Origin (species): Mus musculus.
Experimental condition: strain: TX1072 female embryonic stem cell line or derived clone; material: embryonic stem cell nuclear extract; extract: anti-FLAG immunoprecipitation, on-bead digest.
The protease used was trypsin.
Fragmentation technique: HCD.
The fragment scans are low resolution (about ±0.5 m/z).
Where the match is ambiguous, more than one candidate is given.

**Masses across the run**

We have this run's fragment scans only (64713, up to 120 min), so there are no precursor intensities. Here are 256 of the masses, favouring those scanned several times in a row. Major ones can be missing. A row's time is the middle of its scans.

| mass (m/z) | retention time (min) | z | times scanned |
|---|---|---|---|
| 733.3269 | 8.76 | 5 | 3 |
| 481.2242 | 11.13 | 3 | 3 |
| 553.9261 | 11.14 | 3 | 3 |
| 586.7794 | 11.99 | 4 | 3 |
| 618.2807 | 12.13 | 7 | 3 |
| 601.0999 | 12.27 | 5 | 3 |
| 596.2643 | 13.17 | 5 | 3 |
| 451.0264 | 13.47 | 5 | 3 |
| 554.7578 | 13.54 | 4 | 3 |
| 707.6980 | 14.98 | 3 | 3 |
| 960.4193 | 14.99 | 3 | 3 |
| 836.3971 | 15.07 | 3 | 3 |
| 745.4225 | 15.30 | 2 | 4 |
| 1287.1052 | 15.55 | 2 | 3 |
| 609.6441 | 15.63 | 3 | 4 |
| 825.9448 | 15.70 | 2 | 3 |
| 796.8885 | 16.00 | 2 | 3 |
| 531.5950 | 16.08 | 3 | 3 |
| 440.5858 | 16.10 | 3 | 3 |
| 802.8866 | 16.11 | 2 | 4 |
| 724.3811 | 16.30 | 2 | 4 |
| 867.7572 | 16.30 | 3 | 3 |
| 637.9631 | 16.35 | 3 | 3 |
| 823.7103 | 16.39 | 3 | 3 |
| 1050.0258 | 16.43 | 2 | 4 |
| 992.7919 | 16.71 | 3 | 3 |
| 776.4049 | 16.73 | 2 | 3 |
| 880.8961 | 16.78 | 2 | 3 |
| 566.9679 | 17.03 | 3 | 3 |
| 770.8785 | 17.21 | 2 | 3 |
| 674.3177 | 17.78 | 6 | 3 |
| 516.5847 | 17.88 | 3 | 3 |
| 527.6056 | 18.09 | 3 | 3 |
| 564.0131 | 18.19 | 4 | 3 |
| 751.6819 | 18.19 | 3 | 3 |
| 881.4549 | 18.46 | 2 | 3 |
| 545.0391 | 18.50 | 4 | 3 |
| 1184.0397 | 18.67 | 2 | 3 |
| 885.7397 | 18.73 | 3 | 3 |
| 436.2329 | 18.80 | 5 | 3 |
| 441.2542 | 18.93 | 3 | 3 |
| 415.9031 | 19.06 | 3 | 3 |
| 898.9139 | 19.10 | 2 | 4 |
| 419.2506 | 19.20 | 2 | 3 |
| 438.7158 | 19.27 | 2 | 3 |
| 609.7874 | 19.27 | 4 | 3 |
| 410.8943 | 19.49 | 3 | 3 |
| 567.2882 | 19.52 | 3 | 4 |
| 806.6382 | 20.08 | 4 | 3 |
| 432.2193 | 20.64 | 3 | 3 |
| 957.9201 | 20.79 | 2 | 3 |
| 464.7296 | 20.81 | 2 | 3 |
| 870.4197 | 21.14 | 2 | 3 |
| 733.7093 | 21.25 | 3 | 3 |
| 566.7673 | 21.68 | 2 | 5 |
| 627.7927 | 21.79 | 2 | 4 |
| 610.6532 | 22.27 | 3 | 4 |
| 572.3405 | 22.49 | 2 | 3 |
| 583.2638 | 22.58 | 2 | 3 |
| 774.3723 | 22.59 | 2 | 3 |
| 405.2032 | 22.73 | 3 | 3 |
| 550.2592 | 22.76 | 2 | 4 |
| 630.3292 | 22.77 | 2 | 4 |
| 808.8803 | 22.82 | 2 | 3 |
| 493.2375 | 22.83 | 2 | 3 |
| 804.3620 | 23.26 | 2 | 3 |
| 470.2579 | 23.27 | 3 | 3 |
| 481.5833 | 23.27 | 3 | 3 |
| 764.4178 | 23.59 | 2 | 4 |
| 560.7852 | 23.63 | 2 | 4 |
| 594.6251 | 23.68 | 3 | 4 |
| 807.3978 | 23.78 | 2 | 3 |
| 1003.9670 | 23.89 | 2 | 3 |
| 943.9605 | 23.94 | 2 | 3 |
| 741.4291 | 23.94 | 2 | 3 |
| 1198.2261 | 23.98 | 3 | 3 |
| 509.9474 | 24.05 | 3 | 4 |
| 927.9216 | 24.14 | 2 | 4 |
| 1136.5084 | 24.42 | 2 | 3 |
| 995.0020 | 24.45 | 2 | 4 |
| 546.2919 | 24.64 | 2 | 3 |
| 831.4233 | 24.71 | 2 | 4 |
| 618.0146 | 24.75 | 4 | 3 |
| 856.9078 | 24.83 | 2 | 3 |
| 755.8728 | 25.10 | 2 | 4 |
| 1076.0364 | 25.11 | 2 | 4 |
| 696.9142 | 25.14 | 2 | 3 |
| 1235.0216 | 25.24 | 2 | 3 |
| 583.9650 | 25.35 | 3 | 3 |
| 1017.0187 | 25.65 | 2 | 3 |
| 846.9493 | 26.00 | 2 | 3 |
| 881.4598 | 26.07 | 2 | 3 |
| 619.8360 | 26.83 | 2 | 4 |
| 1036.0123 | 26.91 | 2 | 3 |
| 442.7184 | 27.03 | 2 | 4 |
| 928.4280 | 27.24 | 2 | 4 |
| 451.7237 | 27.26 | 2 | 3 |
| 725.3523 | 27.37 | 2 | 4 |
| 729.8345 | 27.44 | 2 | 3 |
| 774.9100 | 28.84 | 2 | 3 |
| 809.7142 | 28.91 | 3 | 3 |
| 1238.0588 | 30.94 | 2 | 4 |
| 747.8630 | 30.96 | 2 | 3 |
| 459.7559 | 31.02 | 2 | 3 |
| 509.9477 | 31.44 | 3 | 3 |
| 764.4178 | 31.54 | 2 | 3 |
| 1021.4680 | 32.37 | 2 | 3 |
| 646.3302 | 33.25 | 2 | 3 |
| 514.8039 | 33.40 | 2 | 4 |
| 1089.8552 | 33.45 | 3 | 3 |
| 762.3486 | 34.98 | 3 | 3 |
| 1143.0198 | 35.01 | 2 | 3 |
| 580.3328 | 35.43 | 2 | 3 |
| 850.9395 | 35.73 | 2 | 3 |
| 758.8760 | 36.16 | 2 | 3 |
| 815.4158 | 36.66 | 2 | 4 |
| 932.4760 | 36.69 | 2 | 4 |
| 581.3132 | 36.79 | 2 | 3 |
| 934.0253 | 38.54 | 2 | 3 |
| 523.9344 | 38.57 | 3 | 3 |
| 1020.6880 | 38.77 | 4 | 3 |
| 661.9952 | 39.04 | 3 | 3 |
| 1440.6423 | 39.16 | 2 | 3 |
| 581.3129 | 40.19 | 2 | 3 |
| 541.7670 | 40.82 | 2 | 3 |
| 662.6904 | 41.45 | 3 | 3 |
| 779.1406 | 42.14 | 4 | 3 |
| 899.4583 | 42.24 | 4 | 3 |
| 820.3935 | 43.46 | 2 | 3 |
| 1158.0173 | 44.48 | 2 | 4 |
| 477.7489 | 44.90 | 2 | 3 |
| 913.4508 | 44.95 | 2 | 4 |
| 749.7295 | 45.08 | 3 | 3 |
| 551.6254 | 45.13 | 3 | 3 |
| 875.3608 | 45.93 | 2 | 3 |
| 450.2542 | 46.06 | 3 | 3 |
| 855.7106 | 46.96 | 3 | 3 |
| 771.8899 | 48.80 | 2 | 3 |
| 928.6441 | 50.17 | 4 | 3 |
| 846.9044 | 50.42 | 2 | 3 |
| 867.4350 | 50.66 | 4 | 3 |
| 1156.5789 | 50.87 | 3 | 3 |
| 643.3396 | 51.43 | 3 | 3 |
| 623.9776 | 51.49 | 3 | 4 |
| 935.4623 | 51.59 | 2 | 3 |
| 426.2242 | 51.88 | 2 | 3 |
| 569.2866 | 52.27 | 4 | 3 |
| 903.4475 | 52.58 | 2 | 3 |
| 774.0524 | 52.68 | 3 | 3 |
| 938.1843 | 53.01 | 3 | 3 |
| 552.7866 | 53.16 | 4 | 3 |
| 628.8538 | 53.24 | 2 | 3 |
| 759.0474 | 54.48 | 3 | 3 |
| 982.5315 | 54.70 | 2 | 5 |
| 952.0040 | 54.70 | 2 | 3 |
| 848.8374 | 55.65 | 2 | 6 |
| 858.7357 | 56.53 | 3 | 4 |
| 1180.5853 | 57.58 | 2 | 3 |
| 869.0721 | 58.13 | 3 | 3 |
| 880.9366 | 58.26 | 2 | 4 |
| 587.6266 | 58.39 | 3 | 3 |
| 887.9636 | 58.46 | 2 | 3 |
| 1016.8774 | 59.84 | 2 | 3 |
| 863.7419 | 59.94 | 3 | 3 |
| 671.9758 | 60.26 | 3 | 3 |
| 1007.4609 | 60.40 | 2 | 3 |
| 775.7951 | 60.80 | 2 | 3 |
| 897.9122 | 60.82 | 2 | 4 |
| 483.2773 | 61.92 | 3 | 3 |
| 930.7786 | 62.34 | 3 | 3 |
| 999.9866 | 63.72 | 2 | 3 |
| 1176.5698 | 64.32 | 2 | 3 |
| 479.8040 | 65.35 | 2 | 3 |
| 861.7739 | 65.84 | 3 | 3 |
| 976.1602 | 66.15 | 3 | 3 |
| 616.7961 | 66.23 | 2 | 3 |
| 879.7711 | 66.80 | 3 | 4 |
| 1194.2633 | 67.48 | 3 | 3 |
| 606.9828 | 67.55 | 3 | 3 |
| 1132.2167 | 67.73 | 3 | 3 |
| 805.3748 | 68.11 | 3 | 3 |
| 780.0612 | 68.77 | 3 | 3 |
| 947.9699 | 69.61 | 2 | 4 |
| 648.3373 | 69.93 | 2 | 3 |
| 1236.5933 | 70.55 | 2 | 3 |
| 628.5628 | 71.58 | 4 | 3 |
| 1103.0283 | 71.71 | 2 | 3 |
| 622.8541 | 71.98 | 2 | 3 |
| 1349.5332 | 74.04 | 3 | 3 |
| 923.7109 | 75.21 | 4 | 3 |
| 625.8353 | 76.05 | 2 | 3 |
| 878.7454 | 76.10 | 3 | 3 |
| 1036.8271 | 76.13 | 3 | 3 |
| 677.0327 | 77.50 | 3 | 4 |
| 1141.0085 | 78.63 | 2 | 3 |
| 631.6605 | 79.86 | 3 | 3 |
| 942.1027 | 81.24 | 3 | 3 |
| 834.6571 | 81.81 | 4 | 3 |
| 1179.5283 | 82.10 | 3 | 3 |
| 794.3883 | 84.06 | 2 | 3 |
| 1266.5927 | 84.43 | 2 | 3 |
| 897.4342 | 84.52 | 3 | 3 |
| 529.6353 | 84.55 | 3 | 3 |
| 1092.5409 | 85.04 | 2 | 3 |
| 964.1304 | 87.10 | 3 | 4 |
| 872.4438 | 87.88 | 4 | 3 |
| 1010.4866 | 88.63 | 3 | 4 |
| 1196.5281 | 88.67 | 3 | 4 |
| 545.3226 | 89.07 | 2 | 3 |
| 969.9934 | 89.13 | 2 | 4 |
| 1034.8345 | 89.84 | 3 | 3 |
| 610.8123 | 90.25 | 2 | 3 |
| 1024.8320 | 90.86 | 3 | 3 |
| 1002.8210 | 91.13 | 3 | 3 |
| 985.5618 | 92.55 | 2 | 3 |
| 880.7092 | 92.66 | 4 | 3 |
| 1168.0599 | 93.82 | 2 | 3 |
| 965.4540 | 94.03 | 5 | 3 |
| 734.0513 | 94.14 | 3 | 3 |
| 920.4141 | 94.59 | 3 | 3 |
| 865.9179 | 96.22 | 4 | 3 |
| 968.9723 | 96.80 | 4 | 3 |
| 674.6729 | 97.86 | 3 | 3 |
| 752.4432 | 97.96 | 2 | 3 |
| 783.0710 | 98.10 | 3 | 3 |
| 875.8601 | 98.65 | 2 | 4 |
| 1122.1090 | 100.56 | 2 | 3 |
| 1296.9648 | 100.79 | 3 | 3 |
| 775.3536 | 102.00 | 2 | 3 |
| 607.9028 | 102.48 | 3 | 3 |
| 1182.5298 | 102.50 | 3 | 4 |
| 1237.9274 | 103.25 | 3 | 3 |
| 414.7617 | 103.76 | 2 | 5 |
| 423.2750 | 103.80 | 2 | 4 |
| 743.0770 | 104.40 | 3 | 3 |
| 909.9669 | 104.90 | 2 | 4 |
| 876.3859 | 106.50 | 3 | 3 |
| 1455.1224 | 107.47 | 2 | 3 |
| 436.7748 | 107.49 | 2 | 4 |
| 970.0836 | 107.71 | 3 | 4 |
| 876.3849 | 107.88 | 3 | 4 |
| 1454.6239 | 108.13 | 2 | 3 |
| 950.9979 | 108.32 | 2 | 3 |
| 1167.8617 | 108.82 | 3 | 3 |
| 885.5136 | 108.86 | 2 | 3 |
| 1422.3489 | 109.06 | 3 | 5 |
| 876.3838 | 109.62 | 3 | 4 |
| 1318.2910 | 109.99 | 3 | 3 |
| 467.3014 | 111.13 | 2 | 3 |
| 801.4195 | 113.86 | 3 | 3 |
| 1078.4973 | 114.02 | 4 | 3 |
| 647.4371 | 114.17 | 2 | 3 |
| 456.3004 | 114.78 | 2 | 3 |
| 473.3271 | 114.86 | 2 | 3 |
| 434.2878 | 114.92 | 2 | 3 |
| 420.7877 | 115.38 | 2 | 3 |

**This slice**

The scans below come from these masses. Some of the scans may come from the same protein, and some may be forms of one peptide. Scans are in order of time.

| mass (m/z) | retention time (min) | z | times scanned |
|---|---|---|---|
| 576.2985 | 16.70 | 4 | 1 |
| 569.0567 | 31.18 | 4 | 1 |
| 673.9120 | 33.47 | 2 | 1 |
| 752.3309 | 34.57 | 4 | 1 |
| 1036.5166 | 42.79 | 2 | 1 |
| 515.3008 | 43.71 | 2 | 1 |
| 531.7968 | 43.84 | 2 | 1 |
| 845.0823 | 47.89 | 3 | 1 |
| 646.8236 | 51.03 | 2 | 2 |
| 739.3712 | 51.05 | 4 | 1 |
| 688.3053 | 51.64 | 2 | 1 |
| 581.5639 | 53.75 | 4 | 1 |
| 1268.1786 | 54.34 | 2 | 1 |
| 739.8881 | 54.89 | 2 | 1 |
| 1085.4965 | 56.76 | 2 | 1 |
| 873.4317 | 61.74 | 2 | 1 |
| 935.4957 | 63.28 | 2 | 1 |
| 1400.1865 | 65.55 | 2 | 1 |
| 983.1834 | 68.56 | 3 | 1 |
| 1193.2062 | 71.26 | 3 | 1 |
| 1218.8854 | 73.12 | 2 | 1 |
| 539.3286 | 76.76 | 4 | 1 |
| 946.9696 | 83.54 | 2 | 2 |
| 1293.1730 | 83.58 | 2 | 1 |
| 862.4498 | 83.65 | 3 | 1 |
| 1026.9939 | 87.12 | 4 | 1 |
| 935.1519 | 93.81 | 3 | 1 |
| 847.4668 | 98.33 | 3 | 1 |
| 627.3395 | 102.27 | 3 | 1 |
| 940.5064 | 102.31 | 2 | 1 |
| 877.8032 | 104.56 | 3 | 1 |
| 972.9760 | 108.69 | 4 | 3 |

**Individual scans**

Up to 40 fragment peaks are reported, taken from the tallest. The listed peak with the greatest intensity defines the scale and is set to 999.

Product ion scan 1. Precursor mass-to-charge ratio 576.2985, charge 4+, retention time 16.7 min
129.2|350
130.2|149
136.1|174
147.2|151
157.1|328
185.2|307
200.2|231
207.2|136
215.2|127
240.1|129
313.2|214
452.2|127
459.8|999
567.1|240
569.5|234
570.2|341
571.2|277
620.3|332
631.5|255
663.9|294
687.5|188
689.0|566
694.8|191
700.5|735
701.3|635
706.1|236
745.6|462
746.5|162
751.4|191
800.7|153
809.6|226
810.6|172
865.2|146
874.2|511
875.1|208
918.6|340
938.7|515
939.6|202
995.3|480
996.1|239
Best hit: IAQLEEQLDNETKERQAASK as its M+1 isotope
Match probability: 90%
Lower-ranked matches: none close
Protein: Myosin-9 (Myh9, Q8VDD5)
Fragment ions: 129.2 y1-H2O, 147.2 y1, 157.1 a2, 185.2 b2, 313.2 b3, 631.5 y11^2, 663.9 y17^3, 689.0 y12^2, 745.6 y13^2, 809.6 y14^2, 865.2 y15-H2O^2, 874.2 y15^2, 938.7 y16^2, 995.3 y17^2

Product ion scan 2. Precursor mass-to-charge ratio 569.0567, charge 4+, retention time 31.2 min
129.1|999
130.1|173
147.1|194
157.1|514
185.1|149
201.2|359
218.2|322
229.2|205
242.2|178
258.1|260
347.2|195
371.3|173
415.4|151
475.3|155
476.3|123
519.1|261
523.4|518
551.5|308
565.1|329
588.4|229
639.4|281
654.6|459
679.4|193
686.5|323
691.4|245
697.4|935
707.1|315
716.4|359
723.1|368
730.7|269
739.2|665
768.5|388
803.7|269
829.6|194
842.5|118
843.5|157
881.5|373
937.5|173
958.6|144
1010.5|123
Best hit: unknown

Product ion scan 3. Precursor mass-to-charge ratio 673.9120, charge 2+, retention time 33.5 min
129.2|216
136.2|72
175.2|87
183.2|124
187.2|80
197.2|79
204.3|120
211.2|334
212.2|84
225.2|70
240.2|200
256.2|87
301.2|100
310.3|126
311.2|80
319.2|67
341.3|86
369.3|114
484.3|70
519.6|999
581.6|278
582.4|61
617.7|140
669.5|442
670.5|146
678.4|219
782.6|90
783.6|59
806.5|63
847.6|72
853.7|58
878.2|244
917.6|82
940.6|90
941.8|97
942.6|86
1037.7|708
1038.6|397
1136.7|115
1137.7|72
Best hit: LPVPSAIPKPATR
Match probability: 99%
Lower-ranked matches: none close
Protein: Proline/serine-rich coiled-coil protein 1 (Psrc1, Q9D0P7)
Fragment ions: 175.2 y1, 183.2 a2, 211.2 b2, 310.3 b3, 519.6 y10^2, 617.7 y12^2, 669.5 y6, 670.5 y6 isotope, 678.4 b7, 782.6 y7, 783.6 y7 isotope, 853.7 y8, 940.6 y9, 1037.7 y10, 1038.6 y10 isotope, 1136.7 y11, 1137.7 y11 isotope

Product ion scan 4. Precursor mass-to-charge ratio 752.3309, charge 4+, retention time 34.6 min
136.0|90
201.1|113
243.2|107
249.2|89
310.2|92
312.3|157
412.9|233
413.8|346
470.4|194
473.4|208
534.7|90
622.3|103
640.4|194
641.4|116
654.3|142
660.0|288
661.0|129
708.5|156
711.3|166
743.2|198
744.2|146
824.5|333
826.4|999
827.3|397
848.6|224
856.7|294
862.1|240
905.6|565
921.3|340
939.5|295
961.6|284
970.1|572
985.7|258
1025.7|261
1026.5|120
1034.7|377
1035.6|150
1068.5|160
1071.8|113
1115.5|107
Best hit: SSEDSSDTSSEDEEDAKRPQMPKSAHR
Match probability: 60%
Lower-ranked matches: other, probability 40%
Protein: Treacle protein (Tcof1, O08784), if the peptide is right
Fragment ions: 312.3 y2, 413.8 y7^2, 470.4 y4, 708.5 b7, 743.2 b14^2, 826.4 y7 or y14^2, 1034.7 y9-NH3, 1035.6 y9-NH3 isotope

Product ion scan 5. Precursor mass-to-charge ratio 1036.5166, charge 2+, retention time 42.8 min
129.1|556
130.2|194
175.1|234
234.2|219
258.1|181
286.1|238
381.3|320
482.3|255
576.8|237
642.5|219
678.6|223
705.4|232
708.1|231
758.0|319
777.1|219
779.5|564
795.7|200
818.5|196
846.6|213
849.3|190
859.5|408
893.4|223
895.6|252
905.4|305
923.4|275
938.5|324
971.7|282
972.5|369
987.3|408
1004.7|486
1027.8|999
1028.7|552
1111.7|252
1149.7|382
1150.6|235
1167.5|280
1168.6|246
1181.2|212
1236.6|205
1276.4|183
Best hit: KLSIGQYDNDAASQVTFSK
Match probability: 90%
Lower-ranked matches: none close
Protein: Tensin-3 (Tns3, Q5SSZ5)
Fragment ions: 129.1 y1-H2O, 234.2 y2, 381.3 y3, 482.3 b5-NH3 or y4, 846.6 b16^2, 905.4 b8, 938.5 y9, 972.5 y18^2, 1027.8 precursor-H2O^2, 1167.5 y11, 1168.6 y11 isotope

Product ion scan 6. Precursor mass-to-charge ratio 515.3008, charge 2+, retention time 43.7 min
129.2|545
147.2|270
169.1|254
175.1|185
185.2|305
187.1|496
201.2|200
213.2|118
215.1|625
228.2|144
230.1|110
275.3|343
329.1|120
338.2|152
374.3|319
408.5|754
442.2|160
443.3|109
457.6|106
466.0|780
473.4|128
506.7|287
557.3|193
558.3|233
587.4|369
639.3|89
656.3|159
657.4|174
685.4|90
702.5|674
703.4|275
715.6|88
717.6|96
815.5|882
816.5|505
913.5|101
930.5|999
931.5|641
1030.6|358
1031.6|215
Best hit: VDLSPKDKK
Match probability: 85%
Lower-ranked matches: other, probability 15%
Protein: Protein disulfide-isomerase A5 (Pdia5, Q921X9)
Fragment ions: 129.2 y1-H2O, 147.2 y1, 187.1 a2, 215.1 b2, 275.3 y2, 408.5 y7^2, 466.0 y8^2, 685.4 y6-NH3, 702.5 y6, 703.4 y6 isotope, 815.5 y7, 816.5 y7 isotope, 913.5 y8-NH3, 930.5 y8, 931.5 y8 isotope

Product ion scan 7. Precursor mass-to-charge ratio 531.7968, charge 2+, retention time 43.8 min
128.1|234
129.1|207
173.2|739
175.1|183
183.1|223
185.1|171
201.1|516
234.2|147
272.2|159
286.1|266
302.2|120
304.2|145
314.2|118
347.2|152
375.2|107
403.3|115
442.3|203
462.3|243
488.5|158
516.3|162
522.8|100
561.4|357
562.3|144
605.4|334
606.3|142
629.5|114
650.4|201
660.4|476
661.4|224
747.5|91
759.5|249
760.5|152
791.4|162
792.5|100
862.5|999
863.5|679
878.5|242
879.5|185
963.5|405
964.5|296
Best hit: VTCVVVDISK
Match probability: 99%
Lower-ranked matches: none close
Protein: Ig gamma-1 chain C region, membrane-bound form (Ighg1, P01869)
Fragment ions: 173.2 a2, 183.1 b2-H2O, 201.1 b2, 234.2 y2, 286.1 b3-H2O, 304.2 b3, 347.2 y3, 375.2 a4, 403.3 b4, 462.3 y4, 522.8 precursor-H2O^2, 561.4 y5, 562.3 y5 isotope, 660.4 y6, 661.4 y6 isotope, 759.5 y7, 760.5 y7 isotope, 862.5 y8, 863.5 y8 isotope, 963.5 y9, 964.5 y9 isotope

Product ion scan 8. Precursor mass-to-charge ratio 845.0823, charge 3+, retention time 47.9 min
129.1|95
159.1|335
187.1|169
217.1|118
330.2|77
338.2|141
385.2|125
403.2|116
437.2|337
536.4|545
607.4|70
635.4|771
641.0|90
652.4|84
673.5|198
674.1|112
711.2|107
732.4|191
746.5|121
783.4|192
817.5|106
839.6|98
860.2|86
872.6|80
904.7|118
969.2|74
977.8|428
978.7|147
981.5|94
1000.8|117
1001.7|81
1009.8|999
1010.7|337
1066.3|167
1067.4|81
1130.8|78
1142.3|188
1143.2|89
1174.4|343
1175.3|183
Best hit: SVSELPIM(ox)HQDWLNGKEFKCR
Match probability: 90%
Lower-ranked matches: none close
Protein: Ig gamma-1 chain C region, membrane-bound form (Ighg1, P01869)
Fragment ions: 159.1 imm(W), 187.1 b2, 385.2 b4-H2O, 403.2 b4, 437.2 b8^2, 536.4 y4-NH3, 641.0 y10^2, 673.5 y16^3, 711.2 y17^3 or b12-H2O^2, 783.4 y19^3, 904.7 y14^2, 981.5 y8, 1009.8 y16^2, 1066.3 y17^2, 1130.8 y18^2, 1174.4 y19^2

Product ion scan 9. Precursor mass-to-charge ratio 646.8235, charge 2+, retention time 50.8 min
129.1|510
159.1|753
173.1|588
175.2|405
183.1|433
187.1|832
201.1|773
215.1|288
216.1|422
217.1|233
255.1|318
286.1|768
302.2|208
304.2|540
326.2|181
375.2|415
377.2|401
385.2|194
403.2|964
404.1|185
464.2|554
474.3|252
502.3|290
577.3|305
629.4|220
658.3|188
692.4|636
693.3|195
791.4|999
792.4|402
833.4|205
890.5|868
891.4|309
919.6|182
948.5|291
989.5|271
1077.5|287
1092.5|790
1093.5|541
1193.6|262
Compared with scan 7, this peptide measures about 230.05 Da heavier. The peaks in common include scan 7's b2, b3 and b4. Shifted by that mass: scan 7's y2 to 464.2 (y4 here), y3 to 577.3 (y5 here), y4 to 692.4 (y6 here), y5 to 791.4 (y7 here), y6 to 890.5 (y8 here).
Best hit: VTCVVVDISKDD
Match probability: 99%
Lower-ranked matches: none close
Protein: Ig gamma-1 chain C region, membrane-bound form (Ighg1, P01869)
Fragment ions: 173.1 a2, 183.1 b2-H2O, 201.1 b2, 286.1 b3-H2O, 304.2 b3, 375.2 a4, 377.2 y3, 385.2 b4-H2O, 403.2 b4, 404.1 b4 isotope, 464.2 y4, 474.3 a5, 502.3 b5, 577.3 y5, 692.4 y6, 693.3 y6 isotope, 791.4 y7, 792.4 y7 isotope, 890.5 y8, 891.4 y8 isotope, 989.5 y9, 1092.5 y10, 1093.5 y10 isotope, 1193.6 y11

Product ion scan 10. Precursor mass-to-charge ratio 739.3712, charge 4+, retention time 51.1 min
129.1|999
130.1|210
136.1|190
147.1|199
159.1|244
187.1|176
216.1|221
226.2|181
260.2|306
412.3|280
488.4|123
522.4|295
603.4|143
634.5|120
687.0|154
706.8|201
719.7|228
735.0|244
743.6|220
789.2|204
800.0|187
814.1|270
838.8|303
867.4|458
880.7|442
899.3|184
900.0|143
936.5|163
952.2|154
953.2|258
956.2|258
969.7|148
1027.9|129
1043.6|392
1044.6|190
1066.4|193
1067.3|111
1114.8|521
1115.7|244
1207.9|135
Best hit: unassigned

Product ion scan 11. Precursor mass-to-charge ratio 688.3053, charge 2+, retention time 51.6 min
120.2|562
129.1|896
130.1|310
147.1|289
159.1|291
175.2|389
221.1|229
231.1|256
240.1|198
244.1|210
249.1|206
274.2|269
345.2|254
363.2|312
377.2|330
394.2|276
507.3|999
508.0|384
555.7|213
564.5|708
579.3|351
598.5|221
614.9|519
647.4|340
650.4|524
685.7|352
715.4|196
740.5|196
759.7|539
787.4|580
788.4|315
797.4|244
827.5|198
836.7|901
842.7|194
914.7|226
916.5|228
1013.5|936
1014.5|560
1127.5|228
Best hit: FTNPEHASDAMR
Match probability: 99%
Lower-ranked matches: none close
Protein: RNA-binding protein 3 (Rbm3, O89086)
Fragment ions: 175.2 y1, 221.1 a2, 231.1 b2-H2O, 249.1 b2, 345.2 b3-H2O, 363.2 b3, 377.2 y3, 394.2 y7^2, 507.3 y9^2, 564.5 y10^2, 579.3 y5, 614.9 y11^2, 650.4 y6, 787.4 y7, 788.4 y7 isotope, 797.4 b7, 916.5 y8, 1013.5 y9, 1014.5 y9 isotope, 1127.5 y10

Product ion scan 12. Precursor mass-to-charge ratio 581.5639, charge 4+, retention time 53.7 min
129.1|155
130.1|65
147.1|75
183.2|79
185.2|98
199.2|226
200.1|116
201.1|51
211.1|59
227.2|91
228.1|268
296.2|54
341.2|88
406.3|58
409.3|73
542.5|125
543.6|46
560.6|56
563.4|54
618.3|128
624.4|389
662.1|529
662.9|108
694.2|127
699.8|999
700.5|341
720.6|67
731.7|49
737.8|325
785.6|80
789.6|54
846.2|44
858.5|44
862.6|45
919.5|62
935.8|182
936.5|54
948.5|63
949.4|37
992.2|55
Best hit: LNLIGDKLQWFHSHLDMKK
Match probability: 90%
Lower-ranked matches: none close
Protein: Translation machinery-associated protein 16 (Tma16, Q9CR02)
Fragment ions: 129.1 y1-H2O, 147.1 y1, 211.1 b2-NH3, 228.1 b2, 341.2 b3, 406.3 y3, 618.3 y15-H2O^3 or y15-NH3^3, 624.4 y15^3, 662.1 y16^3, 699.8 y17^3, 737.8 y18^3, 785.6 y12^2, 858.5 y7, 935.8 y15^2, 992.2 y16^2

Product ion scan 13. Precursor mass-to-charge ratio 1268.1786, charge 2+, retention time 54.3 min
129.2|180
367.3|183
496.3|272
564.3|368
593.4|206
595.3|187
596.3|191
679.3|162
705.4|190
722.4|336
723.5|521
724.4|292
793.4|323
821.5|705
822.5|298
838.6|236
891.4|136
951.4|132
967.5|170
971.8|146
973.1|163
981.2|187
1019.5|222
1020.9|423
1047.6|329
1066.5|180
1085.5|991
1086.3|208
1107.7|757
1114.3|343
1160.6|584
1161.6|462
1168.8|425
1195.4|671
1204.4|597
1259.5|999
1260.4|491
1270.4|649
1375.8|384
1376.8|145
Best hit: GHRIEEVPELPLVVEDKVEGYK
Match probability: 99%
Lower-ranked matches: none close
Protein: Large ribosomal subunit protein uL4 (Rpl4, Q9D8E6)
Fragment ions: 129.2 y1-H2O, 367.3 y3, 496.3 y4, 593.4 b5, 595.3 y5, 705.4 b6-NH3 or y6-H2O, 722.4 b6, 723.5 y6, 724.4 y6 isotope, 793.4 a7, 821.5 b7, 822.5 b7 isotope, 838.6 y7, 967.5 y8, 1019.5 a9, 1020.9 b18^2, 1047.6 b9, 1066.5 y9, 1160.6 b10, 1161.6 b10 isotope, 1195.4 b21^2, 1259.5 precursor-H2O^2, 1375.8 y12, 1376.8 y12 isotope

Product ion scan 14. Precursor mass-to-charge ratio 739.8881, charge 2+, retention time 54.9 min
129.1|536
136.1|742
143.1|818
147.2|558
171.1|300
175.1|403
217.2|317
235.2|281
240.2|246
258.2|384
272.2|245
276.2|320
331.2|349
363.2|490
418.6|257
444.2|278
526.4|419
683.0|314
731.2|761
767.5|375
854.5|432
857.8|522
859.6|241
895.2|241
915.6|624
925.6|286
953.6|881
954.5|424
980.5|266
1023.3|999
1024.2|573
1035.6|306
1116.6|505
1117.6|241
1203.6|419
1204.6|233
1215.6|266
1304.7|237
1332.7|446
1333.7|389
Best hit: (ac)-ACARPLISVYSEK
Match probability: 99%
Lower-ranked matches: none close
Protein: Large ribosomal subunit protein uL4 (Rpl4, Q9D8E6)
Fragment ions: 129.1 y1-H2O, 136.1 imm(Y), 147.2 y1, 217.2 b2, 276.2 y2, 363.2 y3, 444.2 b4, 526.4 y4, 731.2 precursor-H2O^2, 767.5 b7, 854.5 b8, 925.6 a9, 953.6 b9, 954.5 b9 isotope, 1035.6 y9, 1116.6 b10, 1117.6 b10 isotope, 1203.6 b11, 1204.6 b11 isotope, 1304.7 a12, 1332.7 b12, 1333.7 b12 isotope

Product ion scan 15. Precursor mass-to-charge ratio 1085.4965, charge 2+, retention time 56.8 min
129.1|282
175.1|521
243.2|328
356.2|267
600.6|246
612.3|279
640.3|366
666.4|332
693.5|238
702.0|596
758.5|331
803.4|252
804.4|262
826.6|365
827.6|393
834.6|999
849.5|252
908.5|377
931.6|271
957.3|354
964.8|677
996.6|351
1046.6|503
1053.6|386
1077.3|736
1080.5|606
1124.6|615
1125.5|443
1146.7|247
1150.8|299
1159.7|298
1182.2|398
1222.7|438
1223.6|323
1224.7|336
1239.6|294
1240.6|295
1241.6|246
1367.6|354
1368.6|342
Best hit: IELFHYQDGAFHMQYDR
Match probability: 99%
Lower-ranked matches: none close
Protein: Protein disulfide-isomerase A5 (Pdia5, Q921X9)
Fragment ions: 175.1 y1, 243.2 b2, 356.2 b3, 612.3 a5, 640.3 b5, 803.4 b6, 834.6 y13^2, 849.5 y6, 931.6 b7, 964.8 y15^2, 996.6 y7, 1046.6 b8, 1124.6 y9, 1125.5 y9 isotope, 1146.7 a10, 1239.6 y10, 1367.6 y11, 1368.6 y11 isotope

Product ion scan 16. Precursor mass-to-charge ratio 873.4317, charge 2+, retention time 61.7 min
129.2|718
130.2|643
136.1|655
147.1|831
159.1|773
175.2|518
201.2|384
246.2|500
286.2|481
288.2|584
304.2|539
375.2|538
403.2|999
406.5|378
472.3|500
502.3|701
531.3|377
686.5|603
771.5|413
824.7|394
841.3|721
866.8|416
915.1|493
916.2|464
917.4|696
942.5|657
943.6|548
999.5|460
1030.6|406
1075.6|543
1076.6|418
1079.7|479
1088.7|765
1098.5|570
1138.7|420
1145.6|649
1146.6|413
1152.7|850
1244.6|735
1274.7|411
Relative to scan 9, the neutral mass is about 453.22 Da heavier. The peaks in common include that scan's b2, b3, b4 and b5. Moved by the same mass: scan 9's y4 to 917.4 (y8 here), y5 to 1030.6 (y9 here), y6 to 1145.6 (y10 here), y7 to 1244.6 (y11 here).
Best hit: VTCVVVDISKDDPEVQ
Match probability: 99%
Lower-ranked matches: none close
Protein: Ig gamma-1 chain C region, membrane-bound form (Ighg1, P01869)
Fragment ions: 129.2 y1-H2O, 147.1 y1, 201.2 b2, 246.2 y2, 286.2 b3-H2O, 304.2 b3, 375.2 y3, 403.2 b4, 472.3 y4, 502.3 b5, 686.5 b13^2, 917.4 y8, 1030.6 y9, 1145.6 y10, 1146.6 y10 isotope, 1244.6 y11, 1274.7 b12

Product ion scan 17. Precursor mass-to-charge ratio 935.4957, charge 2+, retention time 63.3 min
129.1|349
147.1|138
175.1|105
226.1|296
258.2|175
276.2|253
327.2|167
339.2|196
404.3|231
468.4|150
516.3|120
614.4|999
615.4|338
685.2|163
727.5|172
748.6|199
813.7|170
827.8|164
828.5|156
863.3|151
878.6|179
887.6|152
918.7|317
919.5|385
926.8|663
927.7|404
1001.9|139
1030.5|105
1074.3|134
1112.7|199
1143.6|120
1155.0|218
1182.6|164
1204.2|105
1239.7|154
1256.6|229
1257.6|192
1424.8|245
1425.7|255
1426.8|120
Best hit: no reliable match

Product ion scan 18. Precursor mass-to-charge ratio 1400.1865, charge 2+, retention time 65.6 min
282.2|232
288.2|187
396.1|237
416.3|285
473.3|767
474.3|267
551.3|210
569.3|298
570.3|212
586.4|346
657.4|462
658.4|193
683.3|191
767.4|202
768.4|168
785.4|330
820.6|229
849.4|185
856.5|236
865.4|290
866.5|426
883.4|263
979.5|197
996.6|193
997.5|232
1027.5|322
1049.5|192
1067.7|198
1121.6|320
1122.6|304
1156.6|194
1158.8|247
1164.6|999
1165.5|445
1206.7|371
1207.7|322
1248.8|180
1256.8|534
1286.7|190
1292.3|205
Best hit: SAEPLANTVLASETEEEGNAQALGPTAK as its M+1 isotope
Match probability: 85%
Lower-ranked matches: other, probability 15%
Protein: Treacle protein (Tcof1, O08784)
Fragment ions: 288.2 b3, 416.3 y4, 473.3 y5, 474.3 y5 isotope, 551.3 b6-H2O, 569.3 b6, 586.4 y6, 657.4 y7, 658.4 y7 isotope, 683.3 b7, 767.4 b8-NH3, 785.4 y8, 856.5 y9, 865.4 b9-H2O, 866.5 b9-NH3 or y17^2, 883.4 b9, 979.5 b10-NH3, 996.6 b10, 1027.5 y11, 1049.5 b11-H2O or y21-H2O^2, 1067.7 b11, 1156.6 y12

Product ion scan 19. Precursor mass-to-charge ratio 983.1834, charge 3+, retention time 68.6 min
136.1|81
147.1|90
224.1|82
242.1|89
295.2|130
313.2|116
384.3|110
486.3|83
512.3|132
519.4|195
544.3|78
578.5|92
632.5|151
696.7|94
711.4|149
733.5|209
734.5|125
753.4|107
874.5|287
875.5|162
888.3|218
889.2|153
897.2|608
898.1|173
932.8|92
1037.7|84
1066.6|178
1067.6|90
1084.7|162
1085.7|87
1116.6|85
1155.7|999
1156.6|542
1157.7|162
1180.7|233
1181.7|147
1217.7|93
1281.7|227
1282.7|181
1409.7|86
Best hit: KTTPPSVYPLAPGSAAQTNSM(ox)VTLGCLVK
Match probability: 99%
Lower-ranked matches: none close
Protein: Ig gamma-1 chain C region, membrane-bound form (Ighg1, P01869)
Fragment ions: 136.1 imm(Y), 147.1 y1, 313.2 b3-H2O, 486.3 b9^2, 519.4 y5, 578.5 b11^2, 632.5 y6, 711.4 b7, 733.5 y7, 874.5 b8, 875.5 b8 isotope, 897.2 y18^2, 932.8 y19^2 or b19-H2O^2, 1037.7 y21^2, 1066.6 y10, 1084.7 b10, 1085.7 b10 isotope, 1155.7 b11, 1156.6 b11 isotope, 1180.7 y11, 1181.7 y11 isotope, 1281.7 y12, 1282.7 y12 isotope, 1409.7 y13

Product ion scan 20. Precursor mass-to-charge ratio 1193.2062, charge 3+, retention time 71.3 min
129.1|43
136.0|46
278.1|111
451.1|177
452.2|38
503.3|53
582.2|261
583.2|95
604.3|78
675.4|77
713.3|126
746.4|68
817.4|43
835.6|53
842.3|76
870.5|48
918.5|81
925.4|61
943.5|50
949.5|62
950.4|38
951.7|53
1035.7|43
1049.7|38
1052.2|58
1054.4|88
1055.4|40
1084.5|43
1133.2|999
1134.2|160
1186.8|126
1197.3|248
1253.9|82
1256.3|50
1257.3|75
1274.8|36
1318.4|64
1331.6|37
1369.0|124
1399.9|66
Best hit: (ac)-MYNMMETELKPPGPQQASGGGGGGGNATAAATGGNQK
Match probability: 99%
Lower-ranked matches: none close
Protein: SRY (sex determining region Y)-box 2 (Sox2, Q60I23)
Fragment ions: 136.0 imm(Y), 451.1 b3, 452.2 b3 isotope, 503.3 y5, 582.2 b4, 583.2 b4 isotope, 604.3 y6, 675.4 y7, 713.3 b5, 746.4 y8, 817.4 y9, 842.3 b6, 918.5 y10, 925.4 b7-H2O, 943.5 b7, 1054.4 b8-H2O, 1084.5 y26^2, 1133.2 y27^2, 1197.3 y28^2, 1253.9 y29^2, 1274.8 y15, 1318.4 y30^2, 1331.6 y16, 1369.0 y31^2

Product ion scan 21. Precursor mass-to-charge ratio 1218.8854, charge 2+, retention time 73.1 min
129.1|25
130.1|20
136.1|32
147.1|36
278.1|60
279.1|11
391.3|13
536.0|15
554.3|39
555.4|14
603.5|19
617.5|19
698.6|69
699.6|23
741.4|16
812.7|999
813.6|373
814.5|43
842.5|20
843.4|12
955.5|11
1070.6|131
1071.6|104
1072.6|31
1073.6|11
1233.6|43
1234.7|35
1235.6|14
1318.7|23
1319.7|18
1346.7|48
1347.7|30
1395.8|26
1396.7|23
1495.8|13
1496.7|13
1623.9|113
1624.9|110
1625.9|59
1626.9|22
Best hit: unassigned

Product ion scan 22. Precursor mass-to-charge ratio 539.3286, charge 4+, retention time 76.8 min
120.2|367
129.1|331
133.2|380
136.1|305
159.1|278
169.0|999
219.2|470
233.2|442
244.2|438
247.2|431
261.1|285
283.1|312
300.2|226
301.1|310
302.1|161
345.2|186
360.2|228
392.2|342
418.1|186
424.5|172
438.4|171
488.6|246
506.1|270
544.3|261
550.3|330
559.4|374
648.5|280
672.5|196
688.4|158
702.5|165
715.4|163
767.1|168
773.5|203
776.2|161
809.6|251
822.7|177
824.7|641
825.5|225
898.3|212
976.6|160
Best hit: VFIFPPKPKDVLTITLTPK
Match probability: 99%
Lower-ranked matches: none close
Protein: Ig gamma-1 chain C region, membrane-bound form (Ighg1, P01869)
Fragment ions: 120.2 imm(F), 129.1 y1-H2O, 219.2 a2, 244.2 y2, 247.2 b2, 345.2 y3, 360.2 b3, 550.3 y15^3, 559.4 y5, 672.5 y6, 767.1 y14-H2O^2, 773.5 y7, 776.2 y14^2, 824.7 y15^2, 898.3 y16^2

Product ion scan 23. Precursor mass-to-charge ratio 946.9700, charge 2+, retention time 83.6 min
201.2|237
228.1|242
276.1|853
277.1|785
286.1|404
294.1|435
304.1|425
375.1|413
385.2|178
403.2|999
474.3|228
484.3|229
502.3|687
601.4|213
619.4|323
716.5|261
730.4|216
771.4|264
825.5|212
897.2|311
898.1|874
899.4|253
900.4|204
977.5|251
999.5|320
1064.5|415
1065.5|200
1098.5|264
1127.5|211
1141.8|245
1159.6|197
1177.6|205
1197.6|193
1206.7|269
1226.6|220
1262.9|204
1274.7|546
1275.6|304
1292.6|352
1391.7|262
Compared with scan 16, the neutral mass is about 147.08 Da heavier. Recurring here: that scan's b2, b3, b4, b5 and b12. Shifted by that mass: scan 16's y1 to 294.1 (y2 here), y4 to 619.4 (y5 here), y8 to 1064.5 (y9 here), y9 to 1177.6 (y10 here), y10 to 1292.6 (y11 here).
Best hit: VTCVVVDISKDDPEVQF
Match probability: 99%
Lower-ranked matches: none close
Protein: Ig gamma-1 chain C region, membrane-bound form (Ighg1, P01869)
Fragment ions: 201.2 b2, 276.1 a3, 286.1 b3-H2O, 294.1 y2, 304.1 b3, 375.1 y3-H2O or a4, 385.2 b4-H2O, 403.2 b4, 474.3 a5, 484.3 b5-H2O, 502.3 b5, 601.4 b6, 619.4 y5, 716.5 b7, 977.5 y8, 1064.5 y9, 1065.5 y9 isotope, 1159.6 b11, 1177.6 y10, 1274.7 b12, 1275.6 b12 isotope, 1292.6 y11, 1391.7 y12

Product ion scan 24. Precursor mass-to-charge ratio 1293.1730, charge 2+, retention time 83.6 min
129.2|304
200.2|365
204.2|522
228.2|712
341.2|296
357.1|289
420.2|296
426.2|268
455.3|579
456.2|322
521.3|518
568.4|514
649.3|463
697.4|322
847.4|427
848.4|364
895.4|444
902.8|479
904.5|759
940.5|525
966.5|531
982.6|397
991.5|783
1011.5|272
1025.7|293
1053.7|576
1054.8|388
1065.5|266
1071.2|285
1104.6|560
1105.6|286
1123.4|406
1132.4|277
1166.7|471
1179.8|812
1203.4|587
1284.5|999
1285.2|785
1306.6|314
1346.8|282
Best hit: NILNIEKDLGELELSGPTGATTDGK
Match probability: 99%
Lower-ranked matches: none close
Protein: Translation machinery-associated protein 16 (Tma16, Q9CR02)
Fragment ions: 129.2 y1-H2O, 200.2 a2, 204.2 y2, 228.2 b2, 341.2 b3, 420.2 y4, 455.3 b4, 521.3 y5, 568.4 b5, 649.3 y7, 697.4 b6, 847.4 y9, 904.5 y10, 940.5 b8, 991.5 y11, 1025.7 a9, 1053.7 b9, 1054.8 b9 isotope, 1104.6 y12, 1105.6 y12 isotope, 1123.4 y22^2, 1179.8 y23^2, 1284.5 precursor-H2O^2, 1346.8 y14

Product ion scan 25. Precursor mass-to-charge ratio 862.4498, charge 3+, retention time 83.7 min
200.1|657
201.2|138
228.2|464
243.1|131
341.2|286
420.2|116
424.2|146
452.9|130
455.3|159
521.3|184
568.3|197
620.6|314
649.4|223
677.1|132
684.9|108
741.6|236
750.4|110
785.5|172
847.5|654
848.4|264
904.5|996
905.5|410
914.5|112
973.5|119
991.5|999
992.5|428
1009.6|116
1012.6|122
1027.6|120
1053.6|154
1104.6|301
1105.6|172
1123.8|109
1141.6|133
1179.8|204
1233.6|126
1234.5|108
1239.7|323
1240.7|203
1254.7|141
The same neutral mass as scan 24, at another charge and at about the same time. Recurring here: scan 24's y4, y5, y7, y9, y10, y11, y12 and y23^2.
Best hit: NILNIEKDLGELELSGPTGATTDGK
Match probability: 99%
Lower-ranked matches: none close
Protein: Translation machinery-associated protein 16 (Tma16, Q9CR02)
Fragment ions: 200.1 a2, 228.2 b2, 341.2 b3, 420.2 y4, 424.2 y9^2, 452.9 y10^2, 455.3 b4, 521.3 y5, 568.3 b5, 620.6 b11^2, 649.4 y7, 677.1 b12^2, 741.6 b13^2, 750.4 y8, 847.5 y9, 848.4 y9 isotope, 904.5 y10, 905.5 y10 isotope, 973.5 y11-H2O, 991.5 y11, 992.5 y11 isotope, 1009.6 y20^2, 1053.6 b9, 1104.6 y12, 1105.6 y12 isotope, 1179.8 y23^2, 1233.6 y13, 1234.5 y13 isotope, 1239.7 b11, 1240.7 b11 isotope

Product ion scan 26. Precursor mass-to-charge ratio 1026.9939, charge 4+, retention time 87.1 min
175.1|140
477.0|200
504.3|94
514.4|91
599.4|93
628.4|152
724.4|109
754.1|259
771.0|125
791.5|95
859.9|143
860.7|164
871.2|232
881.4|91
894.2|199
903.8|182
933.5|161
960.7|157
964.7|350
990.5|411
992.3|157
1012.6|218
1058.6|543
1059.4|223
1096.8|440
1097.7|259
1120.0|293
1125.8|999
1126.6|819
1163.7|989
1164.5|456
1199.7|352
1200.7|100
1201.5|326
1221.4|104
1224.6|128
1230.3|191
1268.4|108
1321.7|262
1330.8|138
Best hit: SSQNSLLSDGFGNGVAEDHNGVLSPDLGLGVDTLYDRER as its M+1 isotope
Match probability: 20%
Lower-ranked matches: SSQNSLLSDGFGNGVAEDHN(deam)GVLSPDLGLGVDTLYDRER, probability 10%; other, probability 70%
Protein: Tensin-3 (Tns3, Q5SSZ5), if the peptide is right
Fragment ions (top candidate): 175.1 y1 or b2, 477.0 y7^2, 504.3 b5, 599.4 b6-H2O, 754.1 y13^2, 859.9 y15^2, 881.4 y24^3, 903.8 y16^2, 933.5 y26^3, 990.5 y28^3, 1058.6 y30^3, 1096.8 y31^3, 1125.8 y32^3, 1163.7 y21^2, 1221.4 y22^2, 1230.3 y35^3

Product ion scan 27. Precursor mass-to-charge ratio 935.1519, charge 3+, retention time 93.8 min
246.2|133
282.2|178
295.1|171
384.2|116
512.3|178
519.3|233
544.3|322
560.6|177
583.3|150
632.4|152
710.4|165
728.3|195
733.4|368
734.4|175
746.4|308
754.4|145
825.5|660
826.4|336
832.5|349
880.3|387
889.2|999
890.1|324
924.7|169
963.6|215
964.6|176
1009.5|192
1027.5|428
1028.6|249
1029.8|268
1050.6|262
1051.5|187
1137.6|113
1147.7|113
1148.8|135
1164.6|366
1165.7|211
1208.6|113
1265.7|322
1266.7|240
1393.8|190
Against scan 19, the neutral mass is about 144.09 Da lighter. Shared peaks include that scan's y5, y6 and y7. Shifted by that mass: that scan's y13 to 1265.7 (y12 here).
Best hit: TTPPSVYPLAPGSAAQTNSMVTLGCLVK
Match probability: 99%
Lower-ranked matches: none close
Protein: Ig gamma-1 chain C region, membrane-bound form (Ighg1, P01869)
Fragment ions: 246.2 y2, 282.2 b3-H2O, 519.3 y5, 583.3 b6, 632.4 y6, 728.3 b7-H2O, 733.4 y7, 734.4 y7 isotope, 746.4 b7, 825.5 b8-H2O, 826.4 b8-H2O isotope, 832.5 y8, 889.2 y18^2, 924.7 y19^2, 963.6 y9, 1009.5 b10-H2O, 1027.5 b10, 1028.6 b10 isotope, 1029.8 y21^2, 1050.6 y10, 1051.5 y10 isotope, 1164.6 y11, 1165.7 y11 isotope, 1265.7 y12, 1266.7 y12 isotope, 1393.8 y13

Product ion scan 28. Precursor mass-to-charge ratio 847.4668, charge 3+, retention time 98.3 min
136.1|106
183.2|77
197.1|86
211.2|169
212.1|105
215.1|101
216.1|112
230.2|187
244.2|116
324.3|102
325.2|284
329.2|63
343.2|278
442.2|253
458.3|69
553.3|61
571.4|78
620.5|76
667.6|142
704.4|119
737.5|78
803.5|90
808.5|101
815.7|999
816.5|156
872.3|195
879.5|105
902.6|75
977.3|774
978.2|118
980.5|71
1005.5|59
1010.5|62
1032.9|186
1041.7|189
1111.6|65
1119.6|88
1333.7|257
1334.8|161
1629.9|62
Best hit: not identified

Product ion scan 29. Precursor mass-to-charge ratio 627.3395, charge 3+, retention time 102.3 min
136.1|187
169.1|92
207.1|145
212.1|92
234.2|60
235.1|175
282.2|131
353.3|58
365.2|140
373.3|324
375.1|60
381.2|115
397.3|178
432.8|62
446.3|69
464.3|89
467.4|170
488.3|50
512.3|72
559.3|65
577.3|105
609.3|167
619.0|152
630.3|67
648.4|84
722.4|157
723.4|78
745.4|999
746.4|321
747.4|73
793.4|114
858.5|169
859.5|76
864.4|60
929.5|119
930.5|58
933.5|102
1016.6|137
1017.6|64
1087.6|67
Best hit: YAICSALAASALPALVMSK
Match probability: 99%
Lower-ranked matches: none close
Protein: Large ribosomal subunit protein uL4 (Rpl4, Q9D8E6)
Fragment ions: 136.1 imm(Y), 207.1 a2, 234.2 y2, 235.1 b2, 365.2 y3, 373.3 y7^2, 397.3 b8^2, 432.8 b9^2, 446.3 y4-H2O, 464.3 y4, 467.4 b10-H2O^2, 577.3 y5, 609.3 b6, 648.4 y6, 722.4 b7, 723.4 b7 isotope, 745.4 y7, 746.4 y7 isotope, 793.4 b8, 858.5 y8, 859.5 y8 isotope, 864.4 b9, 929.5 y9, 930.5 y9 isotope, 933.5 b10-H2O, 1016.6 y10, 1017.6 y10 isotope, 1087.6 y11

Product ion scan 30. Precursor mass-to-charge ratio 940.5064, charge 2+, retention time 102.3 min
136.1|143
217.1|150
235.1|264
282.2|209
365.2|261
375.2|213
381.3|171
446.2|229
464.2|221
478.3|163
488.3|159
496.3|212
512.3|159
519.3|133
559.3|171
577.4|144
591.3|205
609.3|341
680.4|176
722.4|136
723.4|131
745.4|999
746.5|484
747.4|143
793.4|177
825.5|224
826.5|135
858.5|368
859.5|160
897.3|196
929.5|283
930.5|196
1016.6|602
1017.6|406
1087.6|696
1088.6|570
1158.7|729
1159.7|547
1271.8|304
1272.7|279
The same neutral mass as scan 29, in a different charge state and at about the same time. Recurring here: scan 29's y3, y4, y5, y7, y8, y9, y10 and y11.
Best hit: YAICSALAASALPALVMSK
Match probability: 99%
Lower-ranked matches: none close
Protein: Large ribosomal subunit protein uL4 (Rpl4, Q9D8E6)
Fragment ions: 217.1 b2-H2O or y2-NH3, 235.1 b2, 365.2 y3, 446.2 y4-H2O, 464.2 y4, 559.3 y5-H2O, 577.4 y5, 591.3 b6-H2O, 609.3 b6, 722.4 b7, 745.4 y7, 746.5 y7 isotope, 793.4 b8, 858.5 y8, 859.5 y8 isotope, 929.5 y9, 930.5 y9 isotope, 1016.6 y10, 1017.6 y10 isotope, 1087.6 y11, 1088.6 y11 isotope, 1158.7 y12, 1159.7 y12 isotope, 1271.8 y13, 1272.7 y13 isotope

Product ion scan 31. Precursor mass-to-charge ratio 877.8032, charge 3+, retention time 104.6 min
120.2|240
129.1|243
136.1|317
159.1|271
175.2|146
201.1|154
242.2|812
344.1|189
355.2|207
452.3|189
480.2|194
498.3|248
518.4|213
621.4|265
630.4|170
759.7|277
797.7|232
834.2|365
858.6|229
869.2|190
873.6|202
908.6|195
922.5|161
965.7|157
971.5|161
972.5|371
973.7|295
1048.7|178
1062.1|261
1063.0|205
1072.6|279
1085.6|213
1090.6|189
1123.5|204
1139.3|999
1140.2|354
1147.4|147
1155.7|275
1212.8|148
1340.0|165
Best hit: LQLPGPMDIPTEGPLTIDIFHQAK
Match probability: 90%
Lower-ranked matches: none close
Protein: Nodal (Nodal, P43021)
Fragment ions: 120.2 imm(F), 129.1 y1-H2O, 201.1 y2-NH3, 242.2 b2, 355.2 b3, 452.3 b4, 630.4 y5, 797.7 y22^3, 834.2 y15^2, 858.6 y7, 965.7 b9, 971.5 y8, 1062.1 y19^2, 1072.6 y9, 1090.6 y20^2, 1139.3 y21^2, 1340.0 y12

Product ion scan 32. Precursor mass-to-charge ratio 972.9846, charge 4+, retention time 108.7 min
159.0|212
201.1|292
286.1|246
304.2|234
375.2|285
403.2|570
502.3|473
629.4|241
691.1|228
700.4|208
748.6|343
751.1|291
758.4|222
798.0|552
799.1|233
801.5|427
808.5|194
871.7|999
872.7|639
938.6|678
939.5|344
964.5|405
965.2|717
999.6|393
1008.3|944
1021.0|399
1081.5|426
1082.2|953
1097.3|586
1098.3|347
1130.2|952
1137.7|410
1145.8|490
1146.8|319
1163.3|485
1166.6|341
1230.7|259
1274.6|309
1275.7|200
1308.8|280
Compared with scan 23, this peptide measures about 1995.98 Da heavier. Shared peaks include that scan's b2, b3, b4, b5 and b12.
Best hit: VTCVVVDISKDDPEVQFSWFVDDVEVHTAQTKPR
Match probability: 99%
Lower-ranked matches: none close
Protein: a variant or close relative of Ig gamma-1 chain C region, membrane-bound form (Ighg1, P01869)
Fragment ions: 159.0 imm(W), 201.1 b2, 286.1 b3-H2O, 304.2 b3, 375.2 a4, 403.2 b4, 502.3 b5, 629.4 y5, 691.1 y12^2, 700.4 y6, 748.6 y13^2, 751.1 b14^2, 758.4 y19-H2O^3 or y19-NH3^3, 798.0 y14^2, 801.5 y7, 871.7 y15^2, 938.6 y8, 939.5 y8 isotope, 964.5 y16^2, 1008.3 y17^2, 1021.0 y26^3, 1081.5 y18^2, 1130.2 y29^3 or b30^3, 1145.8 y19^2, 1163.3 y30^3, 1166.6 y10, 1230.7 y32^3, 1274.6 b12, 1275.7 b12 isotope

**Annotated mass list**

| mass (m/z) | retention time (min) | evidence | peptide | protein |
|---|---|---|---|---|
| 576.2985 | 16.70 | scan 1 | IAQLEEQLDNETKERQAASK as its M+1 isotope | Myh9 |
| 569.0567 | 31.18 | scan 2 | unlabelled | - |
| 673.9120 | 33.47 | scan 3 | LPVPSAIPKPATR | Psrc1 |
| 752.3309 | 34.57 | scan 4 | SSEDSSDTSSEDEEDAKRPQMPKSAHR (uncertain) | Tcof1, if the peptide is right |
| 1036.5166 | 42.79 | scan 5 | KLSIGQYDNDAASQVTFSK | Tns3 |
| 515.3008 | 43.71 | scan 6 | VDLSPKDKK | Pdia5 |
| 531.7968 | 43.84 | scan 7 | VTCVVVDISK | Ighg1 |
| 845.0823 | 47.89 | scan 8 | SVSELPIM(ox)HQDWLNGKEFKCR | Ighg1 |
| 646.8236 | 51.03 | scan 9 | VTCVVVDISKDD | Ighg1 |
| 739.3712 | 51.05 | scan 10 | unlabelled | - |
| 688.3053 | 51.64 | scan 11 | FTNPEHASDAMR | Rbm3 |
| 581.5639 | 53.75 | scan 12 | LNLIGDKLQWFHSHLDMKK | Tma16 |
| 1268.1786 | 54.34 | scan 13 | GHRIEEVPELPLVVEDKVEGYK | Rpl4 |
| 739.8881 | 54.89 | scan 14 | (ac)-ACARPLISVYSEK | Rpl4 |
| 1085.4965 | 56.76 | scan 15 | IELFHYQDGAFHMQYDR | Pdia5 |
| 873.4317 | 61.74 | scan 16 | VTCVVVDISKDDPEVQ | Ighg1 |
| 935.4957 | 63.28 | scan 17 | unlabelled | - |
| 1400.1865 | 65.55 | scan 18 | SAEPLANTVLASETEEEGNAQALGPTAK as its M+1 isotope | Tcof1 |
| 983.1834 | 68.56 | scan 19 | KTTPPSVYPLAPGSAAQTNSM(ox)VTLGCLVK | Ighg1 |
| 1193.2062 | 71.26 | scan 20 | (ac)-MYNMMETELKPPGPQQASGGGGGGGNATAAATGGNQK | Sox2 |
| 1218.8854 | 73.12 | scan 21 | unlabelled | - |
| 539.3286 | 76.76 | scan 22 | VFIFPPKPKDVLTITLTPK | Ighg1 |
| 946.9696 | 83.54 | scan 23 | VTCVVVDISKDDPEVQF | Ighg1 |
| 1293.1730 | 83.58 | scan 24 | NILNIEKDLGELELSGPTGATTDGK | Tma16 |
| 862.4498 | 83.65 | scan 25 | NILNIEKDLGELELSGPTGATTDGK | Tma16 |
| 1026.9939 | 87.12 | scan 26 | SSQNSLLSDGFGNGVAEDHNGVLSPDLGLGVDTLYDRER as its M+1 isotope (only a guess) | Tns3, if the peptide is right |
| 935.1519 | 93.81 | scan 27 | TTPPSVYPLAPGSAAQTNSMVTLGCLVK | Ighg1 |
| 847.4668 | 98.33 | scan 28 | unlabelled | - |
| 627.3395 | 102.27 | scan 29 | YAICSALAASALPALVMSK | Rpl4 |
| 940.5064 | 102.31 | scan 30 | YAICSALAASALPALVMSK | Rpl4 |
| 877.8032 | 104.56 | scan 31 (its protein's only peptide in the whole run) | LQLPGPMDIPTEGPLTIDIFHQAK | Nodal (rests on one peptide) |
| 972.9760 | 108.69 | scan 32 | VTCVVVDISKDDPEVQFSWFVDDVEVHTAQTKPR | a variant or close relative of Ighg1 |

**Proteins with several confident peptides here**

- Scans 6 and 15: 2 peptides of Protein disulfide-isomerase A5 (Pdia5, Q921X9). These scans cover residues 97-122 of its 517 residues.
- Scans 7, 8, 9, 16, 19, 22, 23, 27 and 32: 9 peptides of Ig gamma-1 chain C region, membrane-bound form (Ighg1, P01869) or of its close relatives.
- Scans 12, 24 and 25: 2 peptides of Translation machinery-associated protein 16 (Tma16, Q9CR02). These scans cover residues 48-66 and 175-199 of its 221 residues.
- Scans 13, 14, 29 and 30: 3 peptides of Large ribosomal subunit protein uL4 (Rpl4, Q9D8E6). These scans cover residues 2-14 and 122-162 of its 419 residues.